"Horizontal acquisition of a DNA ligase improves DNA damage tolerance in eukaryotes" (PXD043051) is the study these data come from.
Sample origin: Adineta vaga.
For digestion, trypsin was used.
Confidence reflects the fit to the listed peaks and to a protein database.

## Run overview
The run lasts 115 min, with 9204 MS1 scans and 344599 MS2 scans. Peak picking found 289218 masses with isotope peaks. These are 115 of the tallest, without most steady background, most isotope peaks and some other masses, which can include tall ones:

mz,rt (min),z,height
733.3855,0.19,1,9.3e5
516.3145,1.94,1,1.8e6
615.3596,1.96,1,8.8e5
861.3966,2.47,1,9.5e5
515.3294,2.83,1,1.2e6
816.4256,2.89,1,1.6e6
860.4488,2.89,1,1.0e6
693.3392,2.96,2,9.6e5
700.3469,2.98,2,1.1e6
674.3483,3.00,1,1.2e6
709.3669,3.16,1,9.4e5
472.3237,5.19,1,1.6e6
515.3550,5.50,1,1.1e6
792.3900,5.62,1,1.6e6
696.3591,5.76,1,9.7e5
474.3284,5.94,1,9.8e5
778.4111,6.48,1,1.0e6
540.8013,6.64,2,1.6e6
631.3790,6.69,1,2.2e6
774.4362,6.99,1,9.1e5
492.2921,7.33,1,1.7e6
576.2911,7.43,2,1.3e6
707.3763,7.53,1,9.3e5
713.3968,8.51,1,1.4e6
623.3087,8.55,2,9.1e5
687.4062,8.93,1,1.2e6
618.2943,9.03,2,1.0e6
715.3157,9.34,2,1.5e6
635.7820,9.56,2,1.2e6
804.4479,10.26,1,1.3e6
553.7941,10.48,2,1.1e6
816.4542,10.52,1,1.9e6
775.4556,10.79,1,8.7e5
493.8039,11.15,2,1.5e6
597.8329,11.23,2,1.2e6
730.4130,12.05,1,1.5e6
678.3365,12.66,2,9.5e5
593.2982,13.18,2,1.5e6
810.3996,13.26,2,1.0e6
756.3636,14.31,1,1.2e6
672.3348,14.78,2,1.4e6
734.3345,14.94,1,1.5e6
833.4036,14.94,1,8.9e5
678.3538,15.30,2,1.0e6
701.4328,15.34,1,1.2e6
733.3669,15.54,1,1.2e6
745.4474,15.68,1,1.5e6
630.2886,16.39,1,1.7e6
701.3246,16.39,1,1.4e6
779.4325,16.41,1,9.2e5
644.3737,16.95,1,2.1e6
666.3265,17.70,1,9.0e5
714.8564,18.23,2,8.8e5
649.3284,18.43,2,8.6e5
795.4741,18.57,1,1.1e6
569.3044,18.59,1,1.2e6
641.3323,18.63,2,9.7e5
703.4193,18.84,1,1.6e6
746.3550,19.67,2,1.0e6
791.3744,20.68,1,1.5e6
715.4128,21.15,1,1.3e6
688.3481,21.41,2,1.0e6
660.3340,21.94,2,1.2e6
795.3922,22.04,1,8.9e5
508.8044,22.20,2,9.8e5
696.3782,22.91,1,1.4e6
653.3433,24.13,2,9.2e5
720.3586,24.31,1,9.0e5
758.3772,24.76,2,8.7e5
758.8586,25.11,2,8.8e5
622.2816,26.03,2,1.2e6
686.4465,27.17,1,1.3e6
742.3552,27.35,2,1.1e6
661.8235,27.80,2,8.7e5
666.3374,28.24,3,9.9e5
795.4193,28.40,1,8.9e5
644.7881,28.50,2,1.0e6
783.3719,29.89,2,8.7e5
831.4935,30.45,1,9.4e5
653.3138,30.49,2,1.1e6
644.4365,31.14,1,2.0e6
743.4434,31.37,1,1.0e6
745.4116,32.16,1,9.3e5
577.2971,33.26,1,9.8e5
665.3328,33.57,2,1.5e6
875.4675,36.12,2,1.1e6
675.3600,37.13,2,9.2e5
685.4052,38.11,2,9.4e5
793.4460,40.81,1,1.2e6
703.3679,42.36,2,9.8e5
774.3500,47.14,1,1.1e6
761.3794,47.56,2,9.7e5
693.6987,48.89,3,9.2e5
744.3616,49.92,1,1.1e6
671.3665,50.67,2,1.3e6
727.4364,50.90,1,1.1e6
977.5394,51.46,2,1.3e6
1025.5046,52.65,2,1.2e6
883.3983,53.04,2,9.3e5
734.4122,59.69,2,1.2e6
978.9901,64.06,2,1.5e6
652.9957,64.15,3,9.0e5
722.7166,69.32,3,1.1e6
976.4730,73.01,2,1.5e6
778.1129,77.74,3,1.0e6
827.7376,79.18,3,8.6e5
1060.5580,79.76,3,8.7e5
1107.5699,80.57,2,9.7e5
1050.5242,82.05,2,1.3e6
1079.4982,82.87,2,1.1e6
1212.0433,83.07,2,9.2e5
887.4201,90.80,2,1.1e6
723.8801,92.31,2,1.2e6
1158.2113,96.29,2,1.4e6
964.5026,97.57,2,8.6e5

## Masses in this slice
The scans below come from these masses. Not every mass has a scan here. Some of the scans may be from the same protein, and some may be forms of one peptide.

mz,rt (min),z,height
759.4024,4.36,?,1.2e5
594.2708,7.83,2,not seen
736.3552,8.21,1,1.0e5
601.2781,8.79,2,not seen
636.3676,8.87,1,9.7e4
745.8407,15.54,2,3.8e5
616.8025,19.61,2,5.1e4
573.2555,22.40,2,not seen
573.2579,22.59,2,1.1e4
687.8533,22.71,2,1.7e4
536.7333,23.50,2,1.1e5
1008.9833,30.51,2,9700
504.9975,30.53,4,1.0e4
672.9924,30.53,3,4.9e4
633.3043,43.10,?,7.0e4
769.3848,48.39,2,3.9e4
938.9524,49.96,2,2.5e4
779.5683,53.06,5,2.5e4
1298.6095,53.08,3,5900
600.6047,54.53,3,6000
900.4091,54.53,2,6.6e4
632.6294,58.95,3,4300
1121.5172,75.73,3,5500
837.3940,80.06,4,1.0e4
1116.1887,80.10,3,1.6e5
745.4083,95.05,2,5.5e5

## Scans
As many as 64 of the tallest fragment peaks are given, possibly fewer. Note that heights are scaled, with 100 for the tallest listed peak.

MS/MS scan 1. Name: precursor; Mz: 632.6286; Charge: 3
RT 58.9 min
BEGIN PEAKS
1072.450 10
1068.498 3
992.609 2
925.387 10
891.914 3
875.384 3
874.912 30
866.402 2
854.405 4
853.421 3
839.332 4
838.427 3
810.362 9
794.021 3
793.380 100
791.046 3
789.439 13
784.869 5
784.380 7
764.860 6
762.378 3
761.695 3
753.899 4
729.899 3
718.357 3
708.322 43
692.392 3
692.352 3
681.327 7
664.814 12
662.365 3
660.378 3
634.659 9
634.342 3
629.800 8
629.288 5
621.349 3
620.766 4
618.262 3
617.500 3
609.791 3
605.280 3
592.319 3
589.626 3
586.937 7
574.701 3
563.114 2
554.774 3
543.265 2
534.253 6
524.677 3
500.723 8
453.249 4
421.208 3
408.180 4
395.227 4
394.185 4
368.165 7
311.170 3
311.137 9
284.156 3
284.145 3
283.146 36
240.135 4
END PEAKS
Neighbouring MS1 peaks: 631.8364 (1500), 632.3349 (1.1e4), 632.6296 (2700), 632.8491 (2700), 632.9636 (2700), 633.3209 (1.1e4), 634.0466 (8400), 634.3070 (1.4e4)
Leading candidate: FYGLSAK[Carbamidomethyl]FDEFSNEGK
Certainty: moderate, 65%
Alternatives: FYGISAK[Carbamidomethyl]FDEFSNEGK (very weak, 25%)
Interpreted peaks (first sequence):
793.380: y_14^2+
708.322: y_12^2+
283.146: a_2
874.912: y_15^2+
664.814: y_11^2+
1072.450: y_9
925.387: y_8
311.137: b_2
810.362: y_7
368.165: b_3
784.380: y_14-H2O^2+
681.327: y_6
764.860: y_13^2+
534.253: y_5
784.869: y_14-NH3^2+
629.288: y_10^2+
620.766: y_10-NH3^2+
875.384: b_15^2+
1068.498: b_9-H2O
421.208: int YGLS
866.402: b_15-H2O^2+

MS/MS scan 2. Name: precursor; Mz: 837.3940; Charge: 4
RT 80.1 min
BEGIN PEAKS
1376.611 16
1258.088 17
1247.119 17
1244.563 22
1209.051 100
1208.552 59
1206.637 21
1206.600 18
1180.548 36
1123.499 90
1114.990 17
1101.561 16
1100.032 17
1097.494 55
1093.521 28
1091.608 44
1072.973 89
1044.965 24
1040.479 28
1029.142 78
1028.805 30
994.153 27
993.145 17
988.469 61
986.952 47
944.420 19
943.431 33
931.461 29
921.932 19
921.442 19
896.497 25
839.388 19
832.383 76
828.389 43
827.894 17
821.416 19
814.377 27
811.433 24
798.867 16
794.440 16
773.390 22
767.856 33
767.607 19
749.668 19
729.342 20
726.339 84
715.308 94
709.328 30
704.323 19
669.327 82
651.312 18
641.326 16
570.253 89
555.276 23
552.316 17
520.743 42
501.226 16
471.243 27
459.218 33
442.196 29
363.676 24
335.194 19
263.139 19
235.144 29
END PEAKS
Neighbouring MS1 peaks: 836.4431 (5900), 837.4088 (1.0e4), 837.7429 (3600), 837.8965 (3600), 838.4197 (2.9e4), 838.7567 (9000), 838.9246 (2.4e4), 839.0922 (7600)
Leading candidate: VYPAGTDQVGLTGDSPYHIMFGPDIC[Carbamidomethyl]GYSTK
Certainty: very strong, 99%
Interpreted peaks:
1209.051: y_22^2+ isotope
715.308: y_6
1123.499: y_20^2+
570.253: int PAGTDQ
1072.973: y_19^2+
1029.142: y_29^3+ isotope
832.383: b_8
988.469: b_10
1208.552: y_22^2+
1097.494: y_10
986.952: y_17^2+
828.389: y_7
520.743: y_9^2+
943.431: y_8
1028.805: y_29^3+
235.144: a_2
931.461: b_9
442.196: int PAGTD
1040.479: y_9
814.377: b_8-H2O
555.276: y_5
1244.563: y_11
263.139: b_2
335.194: y_3
704.323: b_7
1258.088: y_23^2+
1114.990: y_20-NH3^2+
1101.561: b_11

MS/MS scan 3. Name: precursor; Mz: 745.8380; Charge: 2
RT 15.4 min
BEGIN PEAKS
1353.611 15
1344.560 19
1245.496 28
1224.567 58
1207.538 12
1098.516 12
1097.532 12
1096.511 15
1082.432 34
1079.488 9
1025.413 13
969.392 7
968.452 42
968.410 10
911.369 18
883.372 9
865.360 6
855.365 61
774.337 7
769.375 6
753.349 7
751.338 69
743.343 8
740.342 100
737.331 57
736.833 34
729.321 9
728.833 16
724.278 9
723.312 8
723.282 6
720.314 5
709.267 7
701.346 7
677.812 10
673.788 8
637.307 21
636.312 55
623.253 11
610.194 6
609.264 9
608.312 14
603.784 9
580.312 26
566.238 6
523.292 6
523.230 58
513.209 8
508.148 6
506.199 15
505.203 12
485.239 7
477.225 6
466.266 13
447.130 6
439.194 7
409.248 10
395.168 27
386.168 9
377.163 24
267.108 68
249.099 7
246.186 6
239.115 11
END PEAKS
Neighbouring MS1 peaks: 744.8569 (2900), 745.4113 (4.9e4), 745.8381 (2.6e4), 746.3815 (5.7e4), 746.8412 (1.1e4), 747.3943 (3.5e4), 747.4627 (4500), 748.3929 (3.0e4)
Leading candidate: HEQQIDC[Carbamidomethyl]GGGYVK
Certainty: very strong, 99%
Interpreted peaks:
740.342: y_7
751.338: b_6
267.108: b_2
855.365: y_8
523.230: b_4
1224.567: y_11
737.331: precursor-NH3^2+
636.312: b_5
968.452: y_9
1082.432: b_10
736.833: precursor-H2O^2+
1245.496: b_11
395.168: b_3
580.312: y_6
1344.560: b_12
911.369: b_7
1096.511: y_10
506.199: b_4-NH3
1353.611: y_12
608.312: a_5
466.266: y_4
1025.413: b_9
1207.538: y_11-NH3
239.115: a_2
623.253: b_11^2+
409.248: y_3
603.784: y_11-H2O^2+
1079.488: y_10-NH3
883.372: a_7
386.168: int EQQ
723.312: y_7-NH3
513.209: b_9^2+
485.239: int QQID
249.099: b_2-H2O
523.292: y_5

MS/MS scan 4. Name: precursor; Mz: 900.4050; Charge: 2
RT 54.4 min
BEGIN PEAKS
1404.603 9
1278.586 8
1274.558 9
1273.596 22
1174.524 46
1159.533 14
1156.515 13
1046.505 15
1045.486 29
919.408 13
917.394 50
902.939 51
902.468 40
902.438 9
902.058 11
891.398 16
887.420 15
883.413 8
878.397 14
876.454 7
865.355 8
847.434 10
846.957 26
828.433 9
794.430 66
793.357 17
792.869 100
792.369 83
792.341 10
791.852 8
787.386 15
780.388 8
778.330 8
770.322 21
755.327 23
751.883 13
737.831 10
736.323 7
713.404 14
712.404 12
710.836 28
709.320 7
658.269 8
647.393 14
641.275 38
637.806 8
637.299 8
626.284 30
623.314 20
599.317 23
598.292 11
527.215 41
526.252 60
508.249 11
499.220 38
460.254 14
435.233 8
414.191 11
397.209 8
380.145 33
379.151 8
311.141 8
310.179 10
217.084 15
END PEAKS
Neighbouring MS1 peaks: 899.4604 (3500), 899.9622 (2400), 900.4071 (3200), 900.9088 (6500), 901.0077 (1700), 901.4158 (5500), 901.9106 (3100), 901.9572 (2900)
Leading candidate: TDYFVEKFEDESYK
Certainty: very strong, 99%
Interpreted peaks:
792.869: y_12^2+ isotope
792.369: y_12^2+
526.252: y_4
917.394: y_7
1174.524: y_9
527.215: b_4
499.220: a_4
641.275: y_5
380.145: b_3
626.284: b_5
1045.486: y_8
710.836: y_11^2+
755.327: b_6
1273.596: y_10
770.322: y_6
891.398: precursor-H2O^2+
217.084: b_2
1159.533: b_9
1156.515: y_9-H2O
598.292: a_5
310.179: y_2
1274.558: b_10
397.209: y_3
637.806: y_10^2+ isotope
883.413: b_7
311.141: int YF
637.299: y_10^2+

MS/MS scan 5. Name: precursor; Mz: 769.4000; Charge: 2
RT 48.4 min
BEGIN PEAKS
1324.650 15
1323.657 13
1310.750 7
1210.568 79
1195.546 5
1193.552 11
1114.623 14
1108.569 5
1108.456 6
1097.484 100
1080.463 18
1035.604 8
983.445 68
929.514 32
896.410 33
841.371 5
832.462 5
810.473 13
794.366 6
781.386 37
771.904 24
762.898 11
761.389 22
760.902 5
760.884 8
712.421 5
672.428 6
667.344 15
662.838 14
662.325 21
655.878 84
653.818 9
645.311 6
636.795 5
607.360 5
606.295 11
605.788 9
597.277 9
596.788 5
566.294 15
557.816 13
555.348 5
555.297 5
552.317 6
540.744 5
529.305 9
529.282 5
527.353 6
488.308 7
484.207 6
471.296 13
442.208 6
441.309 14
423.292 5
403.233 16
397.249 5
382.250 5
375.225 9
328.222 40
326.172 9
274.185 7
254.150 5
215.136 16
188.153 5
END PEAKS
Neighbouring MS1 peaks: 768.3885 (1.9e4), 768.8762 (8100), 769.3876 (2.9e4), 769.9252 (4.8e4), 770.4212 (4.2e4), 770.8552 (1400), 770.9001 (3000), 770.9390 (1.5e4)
Leading candidate: TLILNSDNTYEVR
Certainty: very strong, 99%
Interpreted peaks:
1097.484: y_9
1210.568: y_10
983.445: y_8
328.222: b_3
781.386: y_6
896.410: y_7
662.325: y_11^2+
1080.463: y_9-NH3
215.136: b_2
403.233: y_3
667.344: y_5
566.294: y_4
1324.650: y_11 isotope
441.309: b_4
1323.657: y_11
1193.552: y_10-NH3
606.295: y_10^2+ isotope
653.818: y_11-NH3^2+
597.277: y_10-NH3^2+
605.788: y_10^2+
760.884: precursor-NH3^2+
274.185: y_2
527.353: a_5
555.348: b_5
423.292: b_4-H2O
540.744: y_9-NH3^2+
596.788: y_10-H2O^2+

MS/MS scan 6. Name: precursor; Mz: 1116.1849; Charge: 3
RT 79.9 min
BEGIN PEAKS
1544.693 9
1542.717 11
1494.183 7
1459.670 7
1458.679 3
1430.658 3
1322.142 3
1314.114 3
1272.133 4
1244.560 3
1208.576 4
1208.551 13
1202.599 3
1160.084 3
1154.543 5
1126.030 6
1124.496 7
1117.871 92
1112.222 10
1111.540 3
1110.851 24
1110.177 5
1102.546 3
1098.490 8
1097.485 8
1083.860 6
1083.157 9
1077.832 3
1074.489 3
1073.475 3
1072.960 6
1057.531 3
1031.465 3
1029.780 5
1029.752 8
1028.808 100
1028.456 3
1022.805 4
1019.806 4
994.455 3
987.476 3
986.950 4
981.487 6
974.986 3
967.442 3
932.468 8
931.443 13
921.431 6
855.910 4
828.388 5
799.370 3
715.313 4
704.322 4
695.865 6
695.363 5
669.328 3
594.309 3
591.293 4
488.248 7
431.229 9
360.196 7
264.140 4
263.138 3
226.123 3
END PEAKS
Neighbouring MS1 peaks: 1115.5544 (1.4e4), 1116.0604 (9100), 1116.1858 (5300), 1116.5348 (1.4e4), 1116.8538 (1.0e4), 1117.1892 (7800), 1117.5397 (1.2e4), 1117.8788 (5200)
The same neutral mass as scan 2, at another charge and at about the same time. Shared peaks include that scan's y_6, y_7, y_10, y_11, y_17^2+, y_19^2+, y_22^2+ and y_29^3+.
Leading candidate: VYPAGTDQVGLTGDSPYHIMFGPDIC[Carbamidomethyl]GYSTK
Certainty: strong, 90%
Interpreted peaks:
1028.808: y_29^3+
931.443: b_9
1208.551: y_22^2+
1542.717: y_29^2+
431.229: b_4
1083.157: y_30^3+
1097.485: y_10
1098.490: y_10 isotope
488.248: b_5
360.196: b_3
1494.183: y_28^2+
921.431: b_18-NH3^2+
1072.960: y_19^2+
828.388: y_7
1110.177: precursor-H2O^3+
986.950: y_17^2+
704.322: b_7
715.313: y_6
263.138: b_2
1202.599: b_12
1244.560: y_11
1458.679: y_27^2+

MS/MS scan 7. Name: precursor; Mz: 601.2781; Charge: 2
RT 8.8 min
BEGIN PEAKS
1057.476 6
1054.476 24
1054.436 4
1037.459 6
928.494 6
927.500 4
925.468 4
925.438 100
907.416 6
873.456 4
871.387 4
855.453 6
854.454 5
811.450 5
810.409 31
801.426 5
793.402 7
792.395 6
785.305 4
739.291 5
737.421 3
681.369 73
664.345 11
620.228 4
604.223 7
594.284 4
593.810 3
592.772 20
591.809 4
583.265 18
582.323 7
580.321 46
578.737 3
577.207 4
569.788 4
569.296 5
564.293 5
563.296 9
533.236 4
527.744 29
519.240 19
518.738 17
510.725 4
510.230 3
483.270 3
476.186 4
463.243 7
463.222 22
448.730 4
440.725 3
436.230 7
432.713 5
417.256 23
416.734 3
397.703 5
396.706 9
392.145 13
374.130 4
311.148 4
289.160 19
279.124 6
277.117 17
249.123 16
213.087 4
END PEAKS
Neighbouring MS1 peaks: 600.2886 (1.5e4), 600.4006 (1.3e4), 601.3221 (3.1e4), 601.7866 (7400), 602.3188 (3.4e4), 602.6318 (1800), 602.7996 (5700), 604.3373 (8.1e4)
Leading candidate: not identified

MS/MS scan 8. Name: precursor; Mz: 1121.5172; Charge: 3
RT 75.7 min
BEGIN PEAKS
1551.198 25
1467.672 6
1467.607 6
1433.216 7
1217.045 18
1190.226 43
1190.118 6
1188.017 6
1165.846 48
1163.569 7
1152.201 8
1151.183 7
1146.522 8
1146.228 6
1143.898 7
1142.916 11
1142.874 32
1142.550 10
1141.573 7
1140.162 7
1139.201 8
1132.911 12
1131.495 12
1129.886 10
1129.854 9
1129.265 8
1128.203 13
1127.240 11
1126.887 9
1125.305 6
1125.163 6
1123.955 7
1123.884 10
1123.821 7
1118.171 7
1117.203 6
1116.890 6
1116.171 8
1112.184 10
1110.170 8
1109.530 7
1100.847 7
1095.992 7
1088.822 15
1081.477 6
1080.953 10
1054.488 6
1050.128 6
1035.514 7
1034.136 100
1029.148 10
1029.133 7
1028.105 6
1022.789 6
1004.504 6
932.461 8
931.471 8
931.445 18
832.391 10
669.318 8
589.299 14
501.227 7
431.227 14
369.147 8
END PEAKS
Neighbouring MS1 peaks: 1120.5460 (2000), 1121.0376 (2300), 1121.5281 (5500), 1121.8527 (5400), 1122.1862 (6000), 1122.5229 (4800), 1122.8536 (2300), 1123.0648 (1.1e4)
Relative to scan 2, the neutral mass is about 15.98 Da heavier. The peaks in common include scan 2's b_8 and b_9. Moved by the same mass, divided by the ion's charge: scan 2's y_19^2+ to 1080.953, y_20^2+ to 1131.495, y_29^3+ to 1034.136.
Leading candidate: VYPAGTDQVGLTGDSPYHIM[Oxidation]FGPDIC[Carbamidomethyl]GYSTK
Certainty: weak, 60%
Alternatives: something else (weak, 40%)
Interpreted peaks:
1034.136: y_29^3+
931.445: b_9
589.299: b_6
431.227: b_4
1131.495: y_20^2+
1080.953: y_19^2+
832.391: b_8
1188.017: y_21^2+

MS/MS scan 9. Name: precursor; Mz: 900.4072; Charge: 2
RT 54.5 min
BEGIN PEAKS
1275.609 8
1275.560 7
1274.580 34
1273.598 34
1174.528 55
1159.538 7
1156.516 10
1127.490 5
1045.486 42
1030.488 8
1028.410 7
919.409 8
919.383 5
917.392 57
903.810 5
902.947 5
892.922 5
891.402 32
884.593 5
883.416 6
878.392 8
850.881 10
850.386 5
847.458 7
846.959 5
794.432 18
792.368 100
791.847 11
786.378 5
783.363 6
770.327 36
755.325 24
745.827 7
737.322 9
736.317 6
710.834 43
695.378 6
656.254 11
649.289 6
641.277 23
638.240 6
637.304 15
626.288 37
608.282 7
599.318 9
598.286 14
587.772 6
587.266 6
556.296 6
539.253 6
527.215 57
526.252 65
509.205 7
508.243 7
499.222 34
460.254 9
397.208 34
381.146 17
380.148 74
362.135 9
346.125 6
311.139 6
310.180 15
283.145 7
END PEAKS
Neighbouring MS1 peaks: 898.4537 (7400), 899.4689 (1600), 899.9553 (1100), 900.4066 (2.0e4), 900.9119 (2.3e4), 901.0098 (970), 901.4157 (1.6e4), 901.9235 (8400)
The same precursor as scan 4 and at about the same time. The peaks in common include that scan's y_6, y_7, y_8, y_9, y_10, y_10^2+, y_11^2+ and y_12^2+.
Leading candidate: TDYFVEKFEDESYK
Certainty: very strong, 99%
Interpreted peaks:
792.368: y_12^2+
380.148: b_3
526.252: y_4
527.215: b_4
917.392: y_7
1174.528: y_9
710.834: y_11^2+
1045.486: y_8
626.288: b_5
770.327: y_6
1274.580: b_10
397.208: y_3
499.222: a_4
1273.598: y_10
891.402: precursor-H2O^2+
755.325: b_6
641.277: y_5
637.304: y_10^2+
310.180: y_2
598.286: a_5
1156.516: y_9-H2O
362.135: b_3-H2O
737.322: b_6-H2O
1030.488: b_8
509.205: b_4-H2O
608.282: b_5-H2O
1159.538: b_9
508.243: y_4-H2O
283.145: int YF-CO
745.827: b_12^2+
783.363: y_12-H2O^2+
883.416: b_7
539.253: int YFVE
311.139: int YF
587.772: y_9^2+

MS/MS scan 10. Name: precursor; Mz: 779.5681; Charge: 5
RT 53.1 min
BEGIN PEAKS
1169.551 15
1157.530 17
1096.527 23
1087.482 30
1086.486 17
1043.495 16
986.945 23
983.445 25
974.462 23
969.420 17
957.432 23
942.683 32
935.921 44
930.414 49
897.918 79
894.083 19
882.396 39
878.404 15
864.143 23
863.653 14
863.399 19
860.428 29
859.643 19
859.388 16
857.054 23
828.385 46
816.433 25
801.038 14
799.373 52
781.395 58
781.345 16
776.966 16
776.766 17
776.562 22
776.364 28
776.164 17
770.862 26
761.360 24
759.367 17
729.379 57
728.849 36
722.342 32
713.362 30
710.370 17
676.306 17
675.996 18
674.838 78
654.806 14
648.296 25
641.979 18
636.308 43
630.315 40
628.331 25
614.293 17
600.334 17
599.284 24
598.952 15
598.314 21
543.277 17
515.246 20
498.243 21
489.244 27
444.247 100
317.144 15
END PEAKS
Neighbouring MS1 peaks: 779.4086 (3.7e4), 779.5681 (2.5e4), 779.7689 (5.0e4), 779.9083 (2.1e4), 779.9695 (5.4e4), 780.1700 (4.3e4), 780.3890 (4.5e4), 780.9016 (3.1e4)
Leading candidate: KPSDWVDDEKIDDPTETKPGDWDKPEHTADPEAK at M+2
Certainty: weak, 60%
Alternatives: something else (weak, 40%)
Interpreted peaks:
444.247: y_4
828.385: b_7
935.921: b_16^2+
630.315: y_6
713.362: b_6
614.293: b_5

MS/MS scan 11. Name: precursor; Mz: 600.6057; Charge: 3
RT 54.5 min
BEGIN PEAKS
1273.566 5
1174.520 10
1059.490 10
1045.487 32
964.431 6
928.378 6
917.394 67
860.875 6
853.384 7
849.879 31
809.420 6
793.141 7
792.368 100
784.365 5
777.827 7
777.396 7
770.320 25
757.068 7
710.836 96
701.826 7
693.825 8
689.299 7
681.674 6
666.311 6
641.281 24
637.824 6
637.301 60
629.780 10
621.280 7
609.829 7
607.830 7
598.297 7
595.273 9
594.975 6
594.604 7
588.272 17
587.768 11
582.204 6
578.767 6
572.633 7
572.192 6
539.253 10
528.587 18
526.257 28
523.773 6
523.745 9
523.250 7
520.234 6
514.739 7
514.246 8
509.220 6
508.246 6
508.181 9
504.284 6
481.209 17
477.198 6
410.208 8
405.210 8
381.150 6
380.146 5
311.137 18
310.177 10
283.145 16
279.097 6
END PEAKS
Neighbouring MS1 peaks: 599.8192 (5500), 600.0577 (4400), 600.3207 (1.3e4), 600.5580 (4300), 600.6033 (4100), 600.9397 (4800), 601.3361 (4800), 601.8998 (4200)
Same neutral mass as scan 4, at another charge and at about the same time. Shared peaks include that scan's y_5, y_6, y_7, y_8, y_9, y_10^2+, y_11^2+ and y_12^2+.
Leading candidate: TDYFVEKFEDESYK
Certainty: very strong, 99%
Interpreted peaks:
792.368: y_12^2+
710.836: y_11^2+
917.394: y_7
637.301: y_10^2+
1045.487: y_8
849.879: y_13^2+
526.257: y_4
770.320: y_6
641.281: y_5
587.768: y_9^2+
310.177: y_2
1174.520: y_9
539.253: int YFVE
410.208: int YFV
514.246: y_8-H2O^2+
523.250: y_8^2+
701.826: y_11-H2O^2+
594.604: precursor-H2O^3+
514.739: y_8-NH3^2+
504.284: int FVEK
578.767: y_9-H2O^2+
279.097: int DY
508.246: y_4-H2O
509.220: y_4-NH3
380.146: b_3

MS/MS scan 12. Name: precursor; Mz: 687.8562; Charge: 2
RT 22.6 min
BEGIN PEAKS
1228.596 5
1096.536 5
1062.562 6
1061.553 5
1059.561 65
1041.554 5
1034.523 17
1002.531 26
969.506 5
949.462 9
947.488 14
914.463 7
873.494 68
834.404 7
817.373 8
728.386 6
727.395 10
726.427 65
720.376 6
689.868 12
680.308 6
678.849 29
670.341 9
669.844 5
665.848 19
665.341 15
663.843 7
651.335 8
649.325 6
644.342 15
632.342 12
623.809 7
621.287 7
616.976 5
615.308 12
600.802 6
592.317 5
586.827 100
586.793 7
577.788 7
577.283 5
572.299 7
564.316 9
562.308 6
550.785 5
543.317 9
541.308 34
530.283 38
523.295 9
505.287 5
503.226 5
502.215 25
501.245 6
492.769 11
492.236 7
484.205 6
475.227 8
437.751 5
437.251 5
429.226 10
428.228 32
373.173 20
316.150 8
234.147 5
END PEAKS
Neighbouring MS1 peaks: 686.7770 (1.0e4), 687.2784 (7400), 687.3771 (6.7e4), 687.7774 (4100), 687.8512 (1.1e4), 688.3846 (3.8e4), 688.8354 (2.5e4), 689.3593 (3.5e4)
Leading candidate: SDLGEFK[Carbamidomethyl]LSHGK
Certainty: strong, 90%
Interpreted peaks:
586.827: y_10^2+
873.494: y_7
726.427: y_6
1059.561: y_9
530.283: y_9^2+
541.308: y_5
428.228: y_4
678.849: precursor-H2O^2+
1002.531: y_8
502.215: b_5
373.173: b_4
1034.523: b_9
644.342: y_11^2+
947.488: b_8
492.769: y_8-H2O^2+
523.295: y_5-H2O
316.150: b_3
817.373: b_7-NH3
577.788: b_10-NH3^2+
834.404: b_7
484.205: b_5-H2O
437.751: y_7^2+ isotope
1228.596: b_11
577.283: b_10-H2O^2+
437.251: y_7^2+
1041.554: y_9-H2O

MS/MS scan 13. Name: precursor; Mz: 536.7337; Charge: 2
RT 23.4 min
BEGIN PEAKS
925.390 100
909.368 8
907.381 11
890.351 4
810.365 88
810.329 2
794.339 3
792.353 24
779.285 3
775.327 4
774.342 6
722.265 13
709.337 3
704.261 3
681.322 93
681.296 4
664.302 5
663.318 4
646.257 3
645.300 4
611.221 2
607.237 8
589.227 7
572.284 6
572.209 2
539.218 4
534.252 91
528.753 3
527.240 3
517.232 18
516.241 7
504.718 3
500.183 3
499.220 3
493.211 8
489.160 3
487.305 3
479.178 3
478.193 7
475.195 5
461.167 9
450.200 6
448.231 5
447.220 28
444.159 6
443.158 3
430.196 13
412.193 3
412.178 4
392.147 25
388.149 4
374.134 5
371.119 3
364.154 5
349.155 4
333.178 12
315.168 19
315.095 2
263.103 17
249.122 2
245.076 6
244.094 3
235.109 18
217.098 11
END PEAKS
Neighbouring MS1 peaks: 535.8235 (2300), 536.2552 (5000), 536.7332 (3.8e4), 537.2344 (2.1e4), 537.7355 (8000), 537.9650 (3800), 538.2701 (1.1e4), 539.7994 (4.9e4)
Leading candidate: FDEFSNEGK
Certainty: very strong, 99%
Interpreted peaks:
925.390: y_8
681.322: y_6
534.252: y_5
810.365: y_7
447.220: y_4
392.147: b_3
792.353: y_7-H2O
315.168: y_3-H2O
517.232: y_5-NH3
235.109: a_2
263.103: b_2
430.196: y_4-NH3
333.178: y_3
907.381: y_8-H2O
478.193: int EFSN
516.241: y_5-H2O
245.076: int DE
374.134: b_3-H2O
364.154: a_3
388.149: int SNEG
539.218: b_4
479.178: int DEFS
244.094: int NE

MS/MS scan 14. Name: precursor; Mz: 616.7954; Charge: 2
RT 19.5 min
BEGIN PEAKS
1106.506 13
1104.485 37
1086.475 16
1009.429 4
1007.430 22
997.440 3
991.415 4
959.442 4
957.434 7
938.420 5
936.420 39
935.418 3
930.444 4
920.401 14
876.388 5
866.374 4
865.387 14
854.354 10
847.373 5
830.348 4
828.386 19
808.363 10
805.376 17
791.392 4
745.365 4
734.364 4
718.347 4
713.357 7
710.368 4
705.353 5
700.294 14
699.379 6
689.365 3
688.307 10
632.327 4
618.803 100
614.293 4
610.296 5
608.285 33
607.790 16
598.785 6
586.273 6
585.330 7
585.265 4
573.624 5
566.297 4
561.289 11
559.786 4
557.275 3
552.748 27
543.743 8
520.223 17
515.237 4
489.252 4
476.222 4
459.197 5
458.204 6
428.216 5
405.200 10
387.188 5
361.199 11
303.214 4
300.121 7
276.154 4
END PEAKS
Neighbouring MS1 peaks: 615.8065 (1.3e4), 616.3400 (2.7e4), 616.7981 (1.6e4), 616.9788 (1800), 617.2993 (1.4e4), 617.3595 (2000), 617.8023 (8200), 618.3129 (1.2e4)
Leading candidate: no reliable match

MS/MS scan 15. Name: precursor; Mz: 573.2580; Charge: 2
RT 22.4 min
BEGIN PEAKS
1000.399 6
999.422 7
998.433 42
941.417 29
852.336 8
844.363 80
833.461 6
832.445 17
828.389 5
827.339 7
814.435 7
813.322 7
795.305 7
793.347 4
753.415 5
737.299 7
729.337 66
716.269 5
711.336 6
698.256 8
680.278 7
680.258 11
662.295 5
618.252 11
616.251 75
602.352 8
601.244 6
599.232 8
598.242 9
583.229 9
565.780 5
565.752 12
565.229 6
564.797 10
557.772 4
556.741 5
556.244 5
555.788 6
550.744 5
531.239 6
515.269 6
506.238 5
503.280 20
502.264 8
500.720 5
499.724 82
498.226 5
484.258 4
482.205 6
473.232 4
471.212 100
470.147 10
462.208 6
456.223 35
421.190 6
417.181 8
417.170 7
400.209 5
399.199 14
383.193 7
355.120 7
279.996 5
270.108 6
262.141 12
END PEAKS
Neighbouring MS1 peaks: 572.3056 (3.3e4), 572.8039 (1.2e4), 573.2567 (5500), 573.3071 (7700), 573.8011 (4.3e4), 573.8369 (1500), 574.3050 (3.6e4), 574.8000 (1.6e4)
Leading candidate: FGPDIC[Carbamidomethyl]GHDK
Certainty: very strong, 99%
Interpreted peaks:
471.212: y_8^2+
499.724: y_9^2+
844.363: y_7
616.251: y_5
729.337: y_6
998.433: y_9
456.223: y_4
941.417: y_8
399.199: y_3
262.141: y_2
470.147: int C[Carbamidomethyl]GHD
598.242: y_5-H2O
417.181: b_4
599.232: y_5-NH3
827.339: y_7-NH3
355.120: int C[Carbamidomethyl]GH
383.193: int GPDI
711.336: y_6-H2O
462.208: y_8-H2O^2+
270.108: int GPD

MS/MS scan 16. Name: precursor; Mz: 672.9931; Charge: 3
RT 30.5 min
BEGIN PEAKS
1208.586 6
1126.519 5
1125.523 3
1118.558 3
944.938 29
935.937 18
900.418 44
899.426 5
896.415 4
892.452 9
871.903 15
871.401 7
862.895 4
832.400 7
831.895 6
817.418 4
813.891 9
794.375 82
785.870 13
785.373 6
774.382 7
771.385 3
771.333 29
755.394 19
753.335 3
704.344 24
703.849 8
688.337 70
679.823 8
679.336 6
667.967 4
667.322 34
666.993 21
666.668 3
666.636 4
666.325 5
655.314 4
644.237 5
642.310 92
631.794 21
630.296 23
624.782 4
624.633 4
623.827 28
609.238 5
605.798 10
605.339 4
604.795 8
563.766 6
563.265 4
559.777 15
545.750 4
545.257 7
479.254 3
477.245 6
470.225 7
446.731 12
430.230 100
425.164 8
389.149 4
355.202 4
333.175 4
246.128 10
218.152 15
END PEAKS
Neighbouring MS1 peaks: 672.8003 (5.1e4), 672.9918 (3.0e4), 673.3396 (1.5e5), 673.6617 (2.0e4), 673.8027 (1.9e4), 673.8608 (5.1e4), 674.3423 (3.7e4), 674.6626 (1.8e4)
Leading candidate: KPEDWDKPEHIPDPDAK
Certainty: very strong, 99%
Interpreted peaks:
430.230: y_4
642.310: y_6
794.375: b_13^2+
688.337: b_11^2+
900.418: b_15^2+
667.322: precursor-NH3^3+
771.333: b_6
944.938: y_16^2+
623.827: y_11^2+
630.296: y_16^3+
631.794: b_10^2+
666.993: precursor-H2O^3+
755.394: y_7
935.937: b_16^2+
218.152: y_2
559.777: y_10^2+
785.870: b_13-NH3^2+
446.731: y_8^2+
892.452: y_8
425.164: int PDPD
679.823: b_11-NH3^2+
774.382: y_13^2+
470.225: b_4
545.257: y_5
832.400: y_14^2+ isotope
785.373: b_13-H2O^2+
679.336: b_11-H2O^2+
477.245: int PEHI
831.895: y_14^2+
899.426: b_7
333.175: y_3
355.202: b_3
563.265: b_9^2+
896.415: y_15^2+
1118.558: y_10
1125.523: b_9

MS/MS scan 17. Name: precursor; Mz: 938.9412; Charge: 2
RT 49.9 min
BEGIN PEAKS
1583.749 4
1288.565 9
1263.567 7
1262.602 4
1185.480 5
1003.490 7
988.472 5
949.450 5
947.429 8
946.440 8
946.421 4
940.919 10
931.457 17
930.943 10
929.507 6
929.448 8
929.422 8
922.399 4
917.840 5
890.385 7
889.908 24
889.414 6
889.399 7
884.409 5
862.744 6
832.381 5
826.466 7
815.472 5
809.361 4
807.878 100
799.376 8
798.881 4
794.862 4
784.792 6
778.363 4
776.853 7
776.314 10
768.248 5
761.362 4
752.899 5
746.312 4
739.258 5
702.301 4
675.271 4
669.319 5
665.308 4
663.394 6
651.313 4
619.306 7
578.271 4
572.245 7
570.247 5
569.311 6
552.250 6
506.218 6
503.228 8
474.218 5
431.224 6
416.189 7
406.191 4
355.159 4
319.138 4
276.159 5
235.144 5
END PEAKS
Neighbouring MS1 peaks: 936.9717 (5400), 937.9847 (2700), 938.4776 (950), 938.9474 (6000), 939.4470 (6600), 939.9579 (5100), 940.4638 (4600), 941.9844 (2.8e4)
Compared with scan 6, the neutral mass is about 1469.67 Da lighter. Shared peaks include scan 6's b_4 and b_9. Moved by the same mass, divided by the ion's charge: that scan's y_29^2+ to 807.878 (y_16^2+ here).
Leading candidate: VYPAGTDQVGLTGDSPYH
Certainty: very strong, 99%
Interpreted peaks:
807.878: y_16^2+
931.457: b_9
776.314: y_7
1288.565: y_12
799.376: y_16-H2O^2+ isotope
503.228: y_4
416.189: y_3
889.399: y_8
431.224: b_4
832.381: b_8
570.247: int PAGTDQ
235.144: a_2
988.472: b_10
578.271: y_11-H2O^2+
675.271: y_6
798.881: y_16-H2O^2+
946.421: y_9
319.138: y_2

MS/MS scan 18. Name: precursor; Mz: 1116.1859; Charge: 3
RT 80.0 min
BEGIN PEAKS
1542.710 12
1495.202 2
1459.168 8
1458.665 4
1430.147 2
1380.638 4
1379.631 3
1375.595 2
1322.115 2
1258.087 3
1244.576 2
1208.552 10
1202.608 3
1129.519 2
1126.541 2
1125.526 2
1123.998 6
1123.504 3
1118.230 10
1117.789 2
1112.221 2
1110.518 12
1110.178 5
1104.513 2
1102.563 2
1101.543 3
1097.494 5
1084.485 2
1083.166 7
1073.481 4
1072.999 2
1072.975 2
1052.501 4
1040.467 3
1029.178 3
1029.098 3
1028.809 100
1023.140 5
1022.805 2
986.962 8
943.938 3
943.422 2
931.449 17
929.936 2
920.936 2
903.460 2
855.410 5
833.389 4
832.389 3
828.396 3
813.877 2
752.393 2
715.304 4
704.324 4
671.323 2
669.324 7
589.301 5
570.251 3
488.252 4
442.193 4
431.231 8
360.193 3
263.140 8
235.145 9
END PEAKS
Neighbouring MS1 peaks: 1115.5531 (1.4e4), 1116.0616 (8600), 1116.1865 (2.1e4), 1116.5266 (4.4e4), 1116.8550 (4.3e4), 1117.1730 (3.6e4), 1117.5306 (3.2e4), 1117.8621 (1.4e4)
Same precursor as scan 6 and at about the same time. The peaks in common include that scan's y_11, y_17^2+, y_19^2+, y_22^2+, y_27^2+, y_29^2+, y_29^3+ and y_30^3+.
Leading candidate: VYPAGTDQVGLTGDSPYHIMFGPDIC[Carbamidomethyl]GYSTK
Certainty: very strong, 99%
Interpreted peaks:
1028.809: y_29^3+
931.449: b_9
1542.710: y_29^2+
1110.518: precursor-NH3^3+
1208.552: y_22^2+
235.145: a_2
1459.168: y_27^2+ isotope
986.962: y_17^2+
431.231: b_4
263.140: b_2
1083.166: y_30^3+
1123.998: y_20^2+ isotope
1097.494: y_10
1110.178: precursor-H2O^3+
589.301: b_6
715.304: y_6
488.252: b_5
1073.481: y_19^2+ isotope
704.324: b_7
442.193: int PAGTD
1458.665: y_27^2+
1123.504: y_20^2+
1379.631: y_25^2+
1101.543: b_11
828.396: y_7
360.193: b_3
832.389: b_8
1202.608: b_12
570.251: int PAGTDQ
1040.467: y_9
1258.087: y_23^2+
1430.147: y_26^2+
1322.115: y_24^2+
1072.975: y_19^2+
929.936: b_18^2+
920.936: b_18-H2O^2+
943.422: y_8
1244.576: y_11
903.460: a_9
1125.526: b_21^2+
1375.595: y_12

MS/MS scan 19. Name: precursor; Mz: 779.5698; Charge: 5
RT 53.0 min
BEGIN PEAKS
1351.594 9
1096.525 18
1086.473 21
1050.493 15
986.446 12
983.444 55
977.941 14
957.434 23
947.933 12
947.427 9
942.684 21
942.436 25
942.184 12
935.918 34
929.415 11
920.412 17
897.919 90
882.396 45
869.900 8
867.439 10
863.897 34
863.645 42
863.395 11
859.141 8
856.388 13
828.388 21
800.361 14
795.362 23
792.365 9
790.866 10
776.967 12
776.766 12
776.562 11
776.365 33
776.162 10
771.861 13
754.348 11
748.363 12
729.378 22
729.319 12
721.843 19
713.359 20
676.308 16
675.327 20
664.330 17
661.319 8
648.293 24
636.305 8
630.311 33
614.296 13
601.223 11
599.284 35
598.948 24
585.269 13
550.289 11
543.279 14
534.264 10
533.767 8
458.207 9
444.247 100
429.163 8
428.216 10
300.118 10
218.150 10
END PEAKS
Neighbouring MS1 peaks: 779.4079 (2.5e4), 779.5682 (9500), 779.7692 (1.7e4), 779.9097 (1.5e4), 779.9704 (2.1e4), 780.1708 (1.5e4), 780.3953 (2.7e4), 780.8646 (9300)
Leading candidate: KPSDWVDDEKIDDPTETKPGDWDKPEHTADPEAK at M+2
Certainty: strong, 90%
Interpreted peaks:
444.247: y_4
935.918: b_16^2+
630.311: y_6
828.388: b_7
713.359: b_6
1050.493: b_18^2+
977.941: b_17-NH3^2+
585.269: int PSDWV
614.296: b_5
986.446: b_17^2+
428.216: b_4
300.118: int PSD
218.150: y_2
429.163: int DDPT

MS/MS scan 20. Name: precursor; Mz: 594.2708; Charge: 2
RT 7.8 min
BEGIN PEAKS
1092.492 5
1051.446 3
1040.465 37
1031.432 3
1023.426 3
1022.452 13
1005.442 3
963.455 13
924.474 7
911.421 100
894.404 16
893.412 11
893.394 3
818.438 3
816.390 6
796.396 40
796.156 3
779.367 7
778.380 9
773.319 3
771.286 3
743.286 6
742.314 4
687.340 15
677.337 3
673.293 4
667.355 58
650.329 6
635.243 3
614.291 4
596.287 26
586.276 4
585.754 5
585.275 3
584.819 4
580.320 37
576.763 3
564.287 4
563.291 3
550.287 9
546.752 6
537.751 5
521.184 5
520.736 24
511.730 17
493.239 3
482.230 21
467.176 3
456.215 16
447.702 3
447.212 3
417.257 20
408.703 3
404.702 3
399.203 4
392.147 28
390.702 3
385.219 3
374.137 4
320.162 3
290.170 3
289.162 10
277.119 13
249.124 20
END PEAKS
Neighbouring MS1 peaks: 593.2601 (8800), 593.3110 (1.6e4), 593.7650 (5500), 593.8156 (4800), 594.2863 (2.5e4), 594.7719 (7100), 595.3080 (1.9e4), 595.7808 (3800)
Leading candidate: FEDESYKNR
Certainty: very strong, 99%
Interpreted peaks:
911.421: y_7
667.355: y_5
796.396: y_6
580.320: y_4
1040.465: y_8
392.147: b_3
520.736: y_8^2+
249.124: a_2
417.257: y_3
511.730: y_8-H2O^2+
456.215: y_7^2+
894.404: y_7-NH3
277.119: b_2
1022.452: y_8-H2O
893.412: y_7-H2O
289.162: y_2
778.380: y_6-H2O
779.367: y_6-NH3
650.329: y_5-NH3
743.286: a_6
585.754: precursor-NH3^2+
521.184: b_4
374.137: b_3-H2O
771.286: b_6
447.212: y_7-H2O^2+
447.702: y_7-NH3^2+
493.239: int SYKN
563.291: y_4-NH3

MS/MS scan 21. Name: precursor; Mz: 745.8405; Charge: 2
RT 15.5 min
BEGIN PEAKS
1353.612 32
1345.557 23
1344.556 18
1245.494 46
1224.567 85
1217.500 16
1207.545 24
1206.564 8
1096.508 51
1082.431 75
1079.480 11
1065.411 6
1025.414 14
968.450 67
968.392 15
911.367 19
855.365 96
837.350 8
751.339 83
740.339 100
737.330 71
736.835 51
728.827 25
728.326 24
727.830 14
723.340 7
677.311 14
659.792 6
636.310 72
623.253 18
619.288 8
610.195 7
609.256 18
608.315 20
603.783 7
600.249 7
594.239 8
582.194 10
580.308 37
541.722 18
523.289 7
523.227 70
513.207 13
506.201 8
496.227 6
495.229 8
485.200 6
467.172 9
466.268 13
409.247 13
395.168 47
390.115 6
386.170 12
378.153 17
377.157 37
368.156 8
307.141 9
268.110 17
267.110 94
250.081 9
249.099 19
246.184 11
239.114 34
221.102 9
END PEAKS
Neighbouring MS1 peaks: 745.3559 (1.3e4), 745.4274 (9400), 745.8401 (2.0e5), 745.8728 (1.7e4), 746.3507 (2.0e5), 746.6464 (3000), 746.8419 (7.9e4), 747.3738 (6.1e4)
Same precursor as scan 3 and at about the same time. Recurring here: scan 3's y_5, y_6, y_7, y_8, y_9, y_10, y_11 and y_12.
Leading candidate: HEQQIDC[Carbamidomethyl]GGGYVK
Certainty: very strong, 99%
Interpreted peaks:
740.339: y_7
855.365: y_8
267.110: b_2
1224.567: y_11
751.339: b_6
1082.431: b_10
636.310: b_5
737.330: precursor-NH3^2+
523.227: b_4
968.450: y_9
736.835: precursor-H2O^2+
1096.508: y_10
395.168: b_3
1245.494: b_11
377.157: b_3-H2O
580.308: y_6
239.114: a_2
1353.612: y_12
1207.545: y_11-NH3
1345.557: b_12 isotope
608.315: a_5
249.099: b_2-H2O
911.367: b_7
541.722: b_10^2+
1344.556: b_12
623.253: b_11^2+
1217.500: a_11
968.392: b_8
677.311: y_12^2+
1025.414: b_9
409.247: y_3
466.268: y_4
513.207: b_9^2+
386.170: int EQQ
1079.480: y_10-NH3
246.184: y_2
495.229: a_4
1206.564: y_11-H2O
506.201: b_4-NH3
619.288: b_5-NH3
837.350: y_8-H2O
368.156: int EQQ-H2O
523.289: y_5
603.783: y_11-H2O^2+
723.340: a_6
1065.411: b_10-NH3

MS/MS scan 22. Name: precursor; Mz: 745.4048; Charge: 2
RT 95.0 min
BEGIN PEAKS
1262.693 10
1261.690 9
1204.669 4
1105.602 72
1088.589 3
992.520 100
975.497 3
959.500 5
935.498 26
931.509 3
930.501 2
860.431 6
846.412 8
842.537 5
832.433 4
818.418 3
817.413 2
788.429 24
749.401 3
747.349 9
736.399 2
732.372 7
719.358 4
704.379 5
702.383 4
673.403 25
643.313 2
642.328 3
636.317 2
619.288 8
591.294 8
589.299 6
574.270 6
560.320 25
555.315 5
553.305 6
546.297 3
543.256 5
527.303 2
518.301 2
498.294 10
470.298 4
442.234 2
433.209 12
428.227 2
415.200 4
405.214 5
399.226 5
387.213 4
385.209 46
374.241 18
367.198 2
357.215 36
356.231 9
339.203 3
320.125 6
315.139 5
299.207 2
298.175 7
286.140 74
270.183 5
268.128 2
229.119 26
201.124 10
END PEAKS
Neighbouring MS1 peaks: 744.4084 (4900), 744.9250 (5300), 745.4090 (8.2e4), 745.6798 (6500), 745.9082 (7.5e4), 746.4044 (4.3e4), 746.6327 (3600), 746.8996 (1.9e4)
Leading candidate: DLGVIGFDLWQVK
Certainty: very strong, 99%
Interpreted peaks:
992.520: y_8
286.140: b_3
1105.602: y_9
385.209: b_4
357.215: y_3-NH3
229.119: b_2
935.498: y_7
673.403: y_5
560.320: y_4
788.429: y_6
374.241: y_3
433.209: int IGFD
201.124: a_2
1262.693: y_11 isotope
498.294: b_5
1261.690: y_11
356.231: y_3-H2O
553.305: y_9^2+
320.125: int GFD
543.256: int DLWQ
270.183: int LGV
555.315: b_6
470.298: a_5
415.200: int DLW
702.383: b_7
1204.669: y_10
975.497: y_8-NH3
1088.589: y_9-NH3
367.198: b_4-H2O
428.227: int LWQ
268.128: b_3-H2O
930.501: b_9
817.413: b_8
736.399: precursor-H2O^2+

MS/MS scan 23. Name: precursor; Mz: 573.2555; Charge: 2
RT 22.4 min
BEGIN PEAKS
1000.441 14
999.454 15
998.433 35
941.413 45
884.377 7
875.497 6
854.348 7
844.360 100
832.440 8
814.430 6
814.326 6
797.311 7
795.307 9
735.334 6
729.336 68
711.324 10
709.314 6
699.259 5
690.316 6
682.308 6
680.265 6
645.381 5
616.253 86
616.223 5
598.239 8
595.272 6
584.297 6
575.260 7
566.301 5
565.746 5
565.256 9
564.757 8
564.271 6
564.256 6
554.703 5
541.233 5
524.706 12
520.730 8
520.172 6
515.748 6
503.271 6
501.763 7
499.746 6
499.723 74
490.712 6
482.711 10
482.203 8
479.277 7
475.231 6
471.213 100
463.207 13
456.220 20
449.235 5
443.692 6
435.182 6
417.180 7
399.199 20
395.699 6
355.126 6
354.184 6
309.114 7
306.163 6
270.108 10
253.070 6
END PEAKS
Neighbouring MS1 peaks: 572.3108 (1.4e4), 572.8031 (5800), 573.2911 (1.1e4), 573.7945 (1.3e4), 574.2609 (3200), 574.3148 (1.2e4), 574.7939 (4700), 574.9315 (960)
Same precursor as scan 15 and at about the same time. The peaks in common include scan 15's y_4, y_5, y_6, y_7, y_8, y_8^2+, y_9 and y_9^2+.
Leading candidate: FGPDIC[Carbamidomethyl]GHDK
Certainty: very strong, 99%
Interpreted peaks:
844.360: y_7
471.213: y_8^2+
616.253: y_5
499.723: y_9^2+
729.336: y_6
941.413: y_8
998.433: y_9
399.199: y_3
456.220: y_4
711.324: y_6-H2O
270.108: int GPD
565.256: precursor-H2O^2+ 2nd isotope
564.757: precursor-H2O^2+ isotope
598.239: y_5-H2O
417.180: b_4
884.377: b_8
564.256: precursor-H2O^2+
490.712: y_9-H2O^2+

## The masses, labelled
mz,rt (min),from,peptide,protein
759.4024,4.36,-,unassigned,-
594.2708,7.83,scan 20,FEDESYKNR,a variant or close relative of Calreticulin (A0A816GCT8)
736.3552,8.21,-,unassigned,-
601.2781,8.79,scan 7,unassigned,-
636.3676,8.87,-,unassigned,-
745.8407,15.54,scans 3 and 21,HEQQIDC[Carbamidomethyl]GGGYVK,a variant or close relative of Calreticulin (A0A816GCT8)
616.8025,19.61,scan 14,unassigned,-
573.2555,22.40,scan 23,FGPDIC[Carbamidomethyl]GHDK,a variant or close relative of Calreticulin (A0A816GCT8)
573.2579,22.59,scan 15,FGPDIC[Carbamidomethyl]GHDK,a variant or close relative of Calreticulin (A0A816GCT8)
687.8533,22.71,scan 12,SDLGEFK[Carbamidomethyl]LSHGK,a variant or close relative of Calreticulin (A0A816GCT8)
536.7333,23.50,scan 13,FDEFSNEGK,a variant or close relative of Calreticulin (A0A816GCT8)
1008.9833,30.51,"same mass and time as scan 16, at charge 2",KPEDWDKPEHIPDPDAK,a variant or close relative of Calreticulin (A0A816GCT8)
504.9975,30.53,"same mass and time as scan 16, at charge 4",KPEDWDKPEHIPDPDAK,a variant or close relative of Calreticulin (A0A816GCT8)
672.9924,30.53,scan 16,KPEDWDKPEHIPDPDAK,a variant or close relative of Calreticulin (A0A816GCT8)
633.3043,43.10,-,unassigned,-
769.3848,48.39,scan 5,TLILNSDNTYEVR,a variant or close relative of Calreticulin (A0A816GCT8)
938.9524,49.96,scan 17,VYPAGTDQVGLTGDSPYH,a variant or close relative of Calreticulin (A0A816GCT8)
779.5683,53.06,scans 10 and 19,KPSDWVDDEKIDDPTETKPGDWDKPEHTADPEAK at M+2,a variant or close relative of Calreticulin (A0A816GCT8)
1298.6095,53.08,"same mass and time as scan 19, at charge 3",KPSDWVDDEKIDDPTETKPGDWDKPEHTADPEAK at M+2,a variant or close relative of Calreticulin (A0A816GCT8)
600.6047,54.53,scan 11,TDYFVEKFEDESYK,a variant or close relative of Calreticulin (A0A816GCT8)
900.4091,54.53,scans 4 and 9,TDYFVEKFEDESYK,a variant or close relative of Calreticulin (A0A816GCT8)
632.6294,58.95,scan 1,FYGLSAK[Carbamidomethyl]FDEFSNEGK (I or L uncertain),a variant or close relative of Calreticulin (A0A816GCT8)
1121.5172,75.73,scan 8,VYPAGTDQVGLTGDSPYHIM[Oxidation]FGPDIC[Carbamidomethyl]GYSTK (uncertain),"a variant or close relative of Calreticulin (A0A816GCT8), if the peptide is right"
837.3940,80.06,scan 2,VYPAGTDQVGLTGDSPYHIMFGPDIC[Carbamidomethyl]GYSTK,a variant or close relative of Calreticulin (A0A816GCT8)
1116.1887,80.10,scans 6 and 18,VYPAGTDQVGLTGDSPYHIMFGPDIC[Carbamidomethyl]GYSTK,a variant or close relative of Calreticulin (A0A816GCT8)
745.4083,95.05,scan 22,DLGVIGFDLWQVK,a variant or close relative of Calreticulin (A0A816GCT8)

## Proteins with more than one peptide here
- Scans 1, 2, 3, 4, 5, 6, 9, 11, 12, 13, 15, 16, 17, 18, 19, 20, 21, 22 and 23: 13 peptides of Calreticulin (XAT740_LOCUS58979, A0A816GCT8, Adineta ricciae) or of its close relatives. Scans 8 and 10 may belong here too.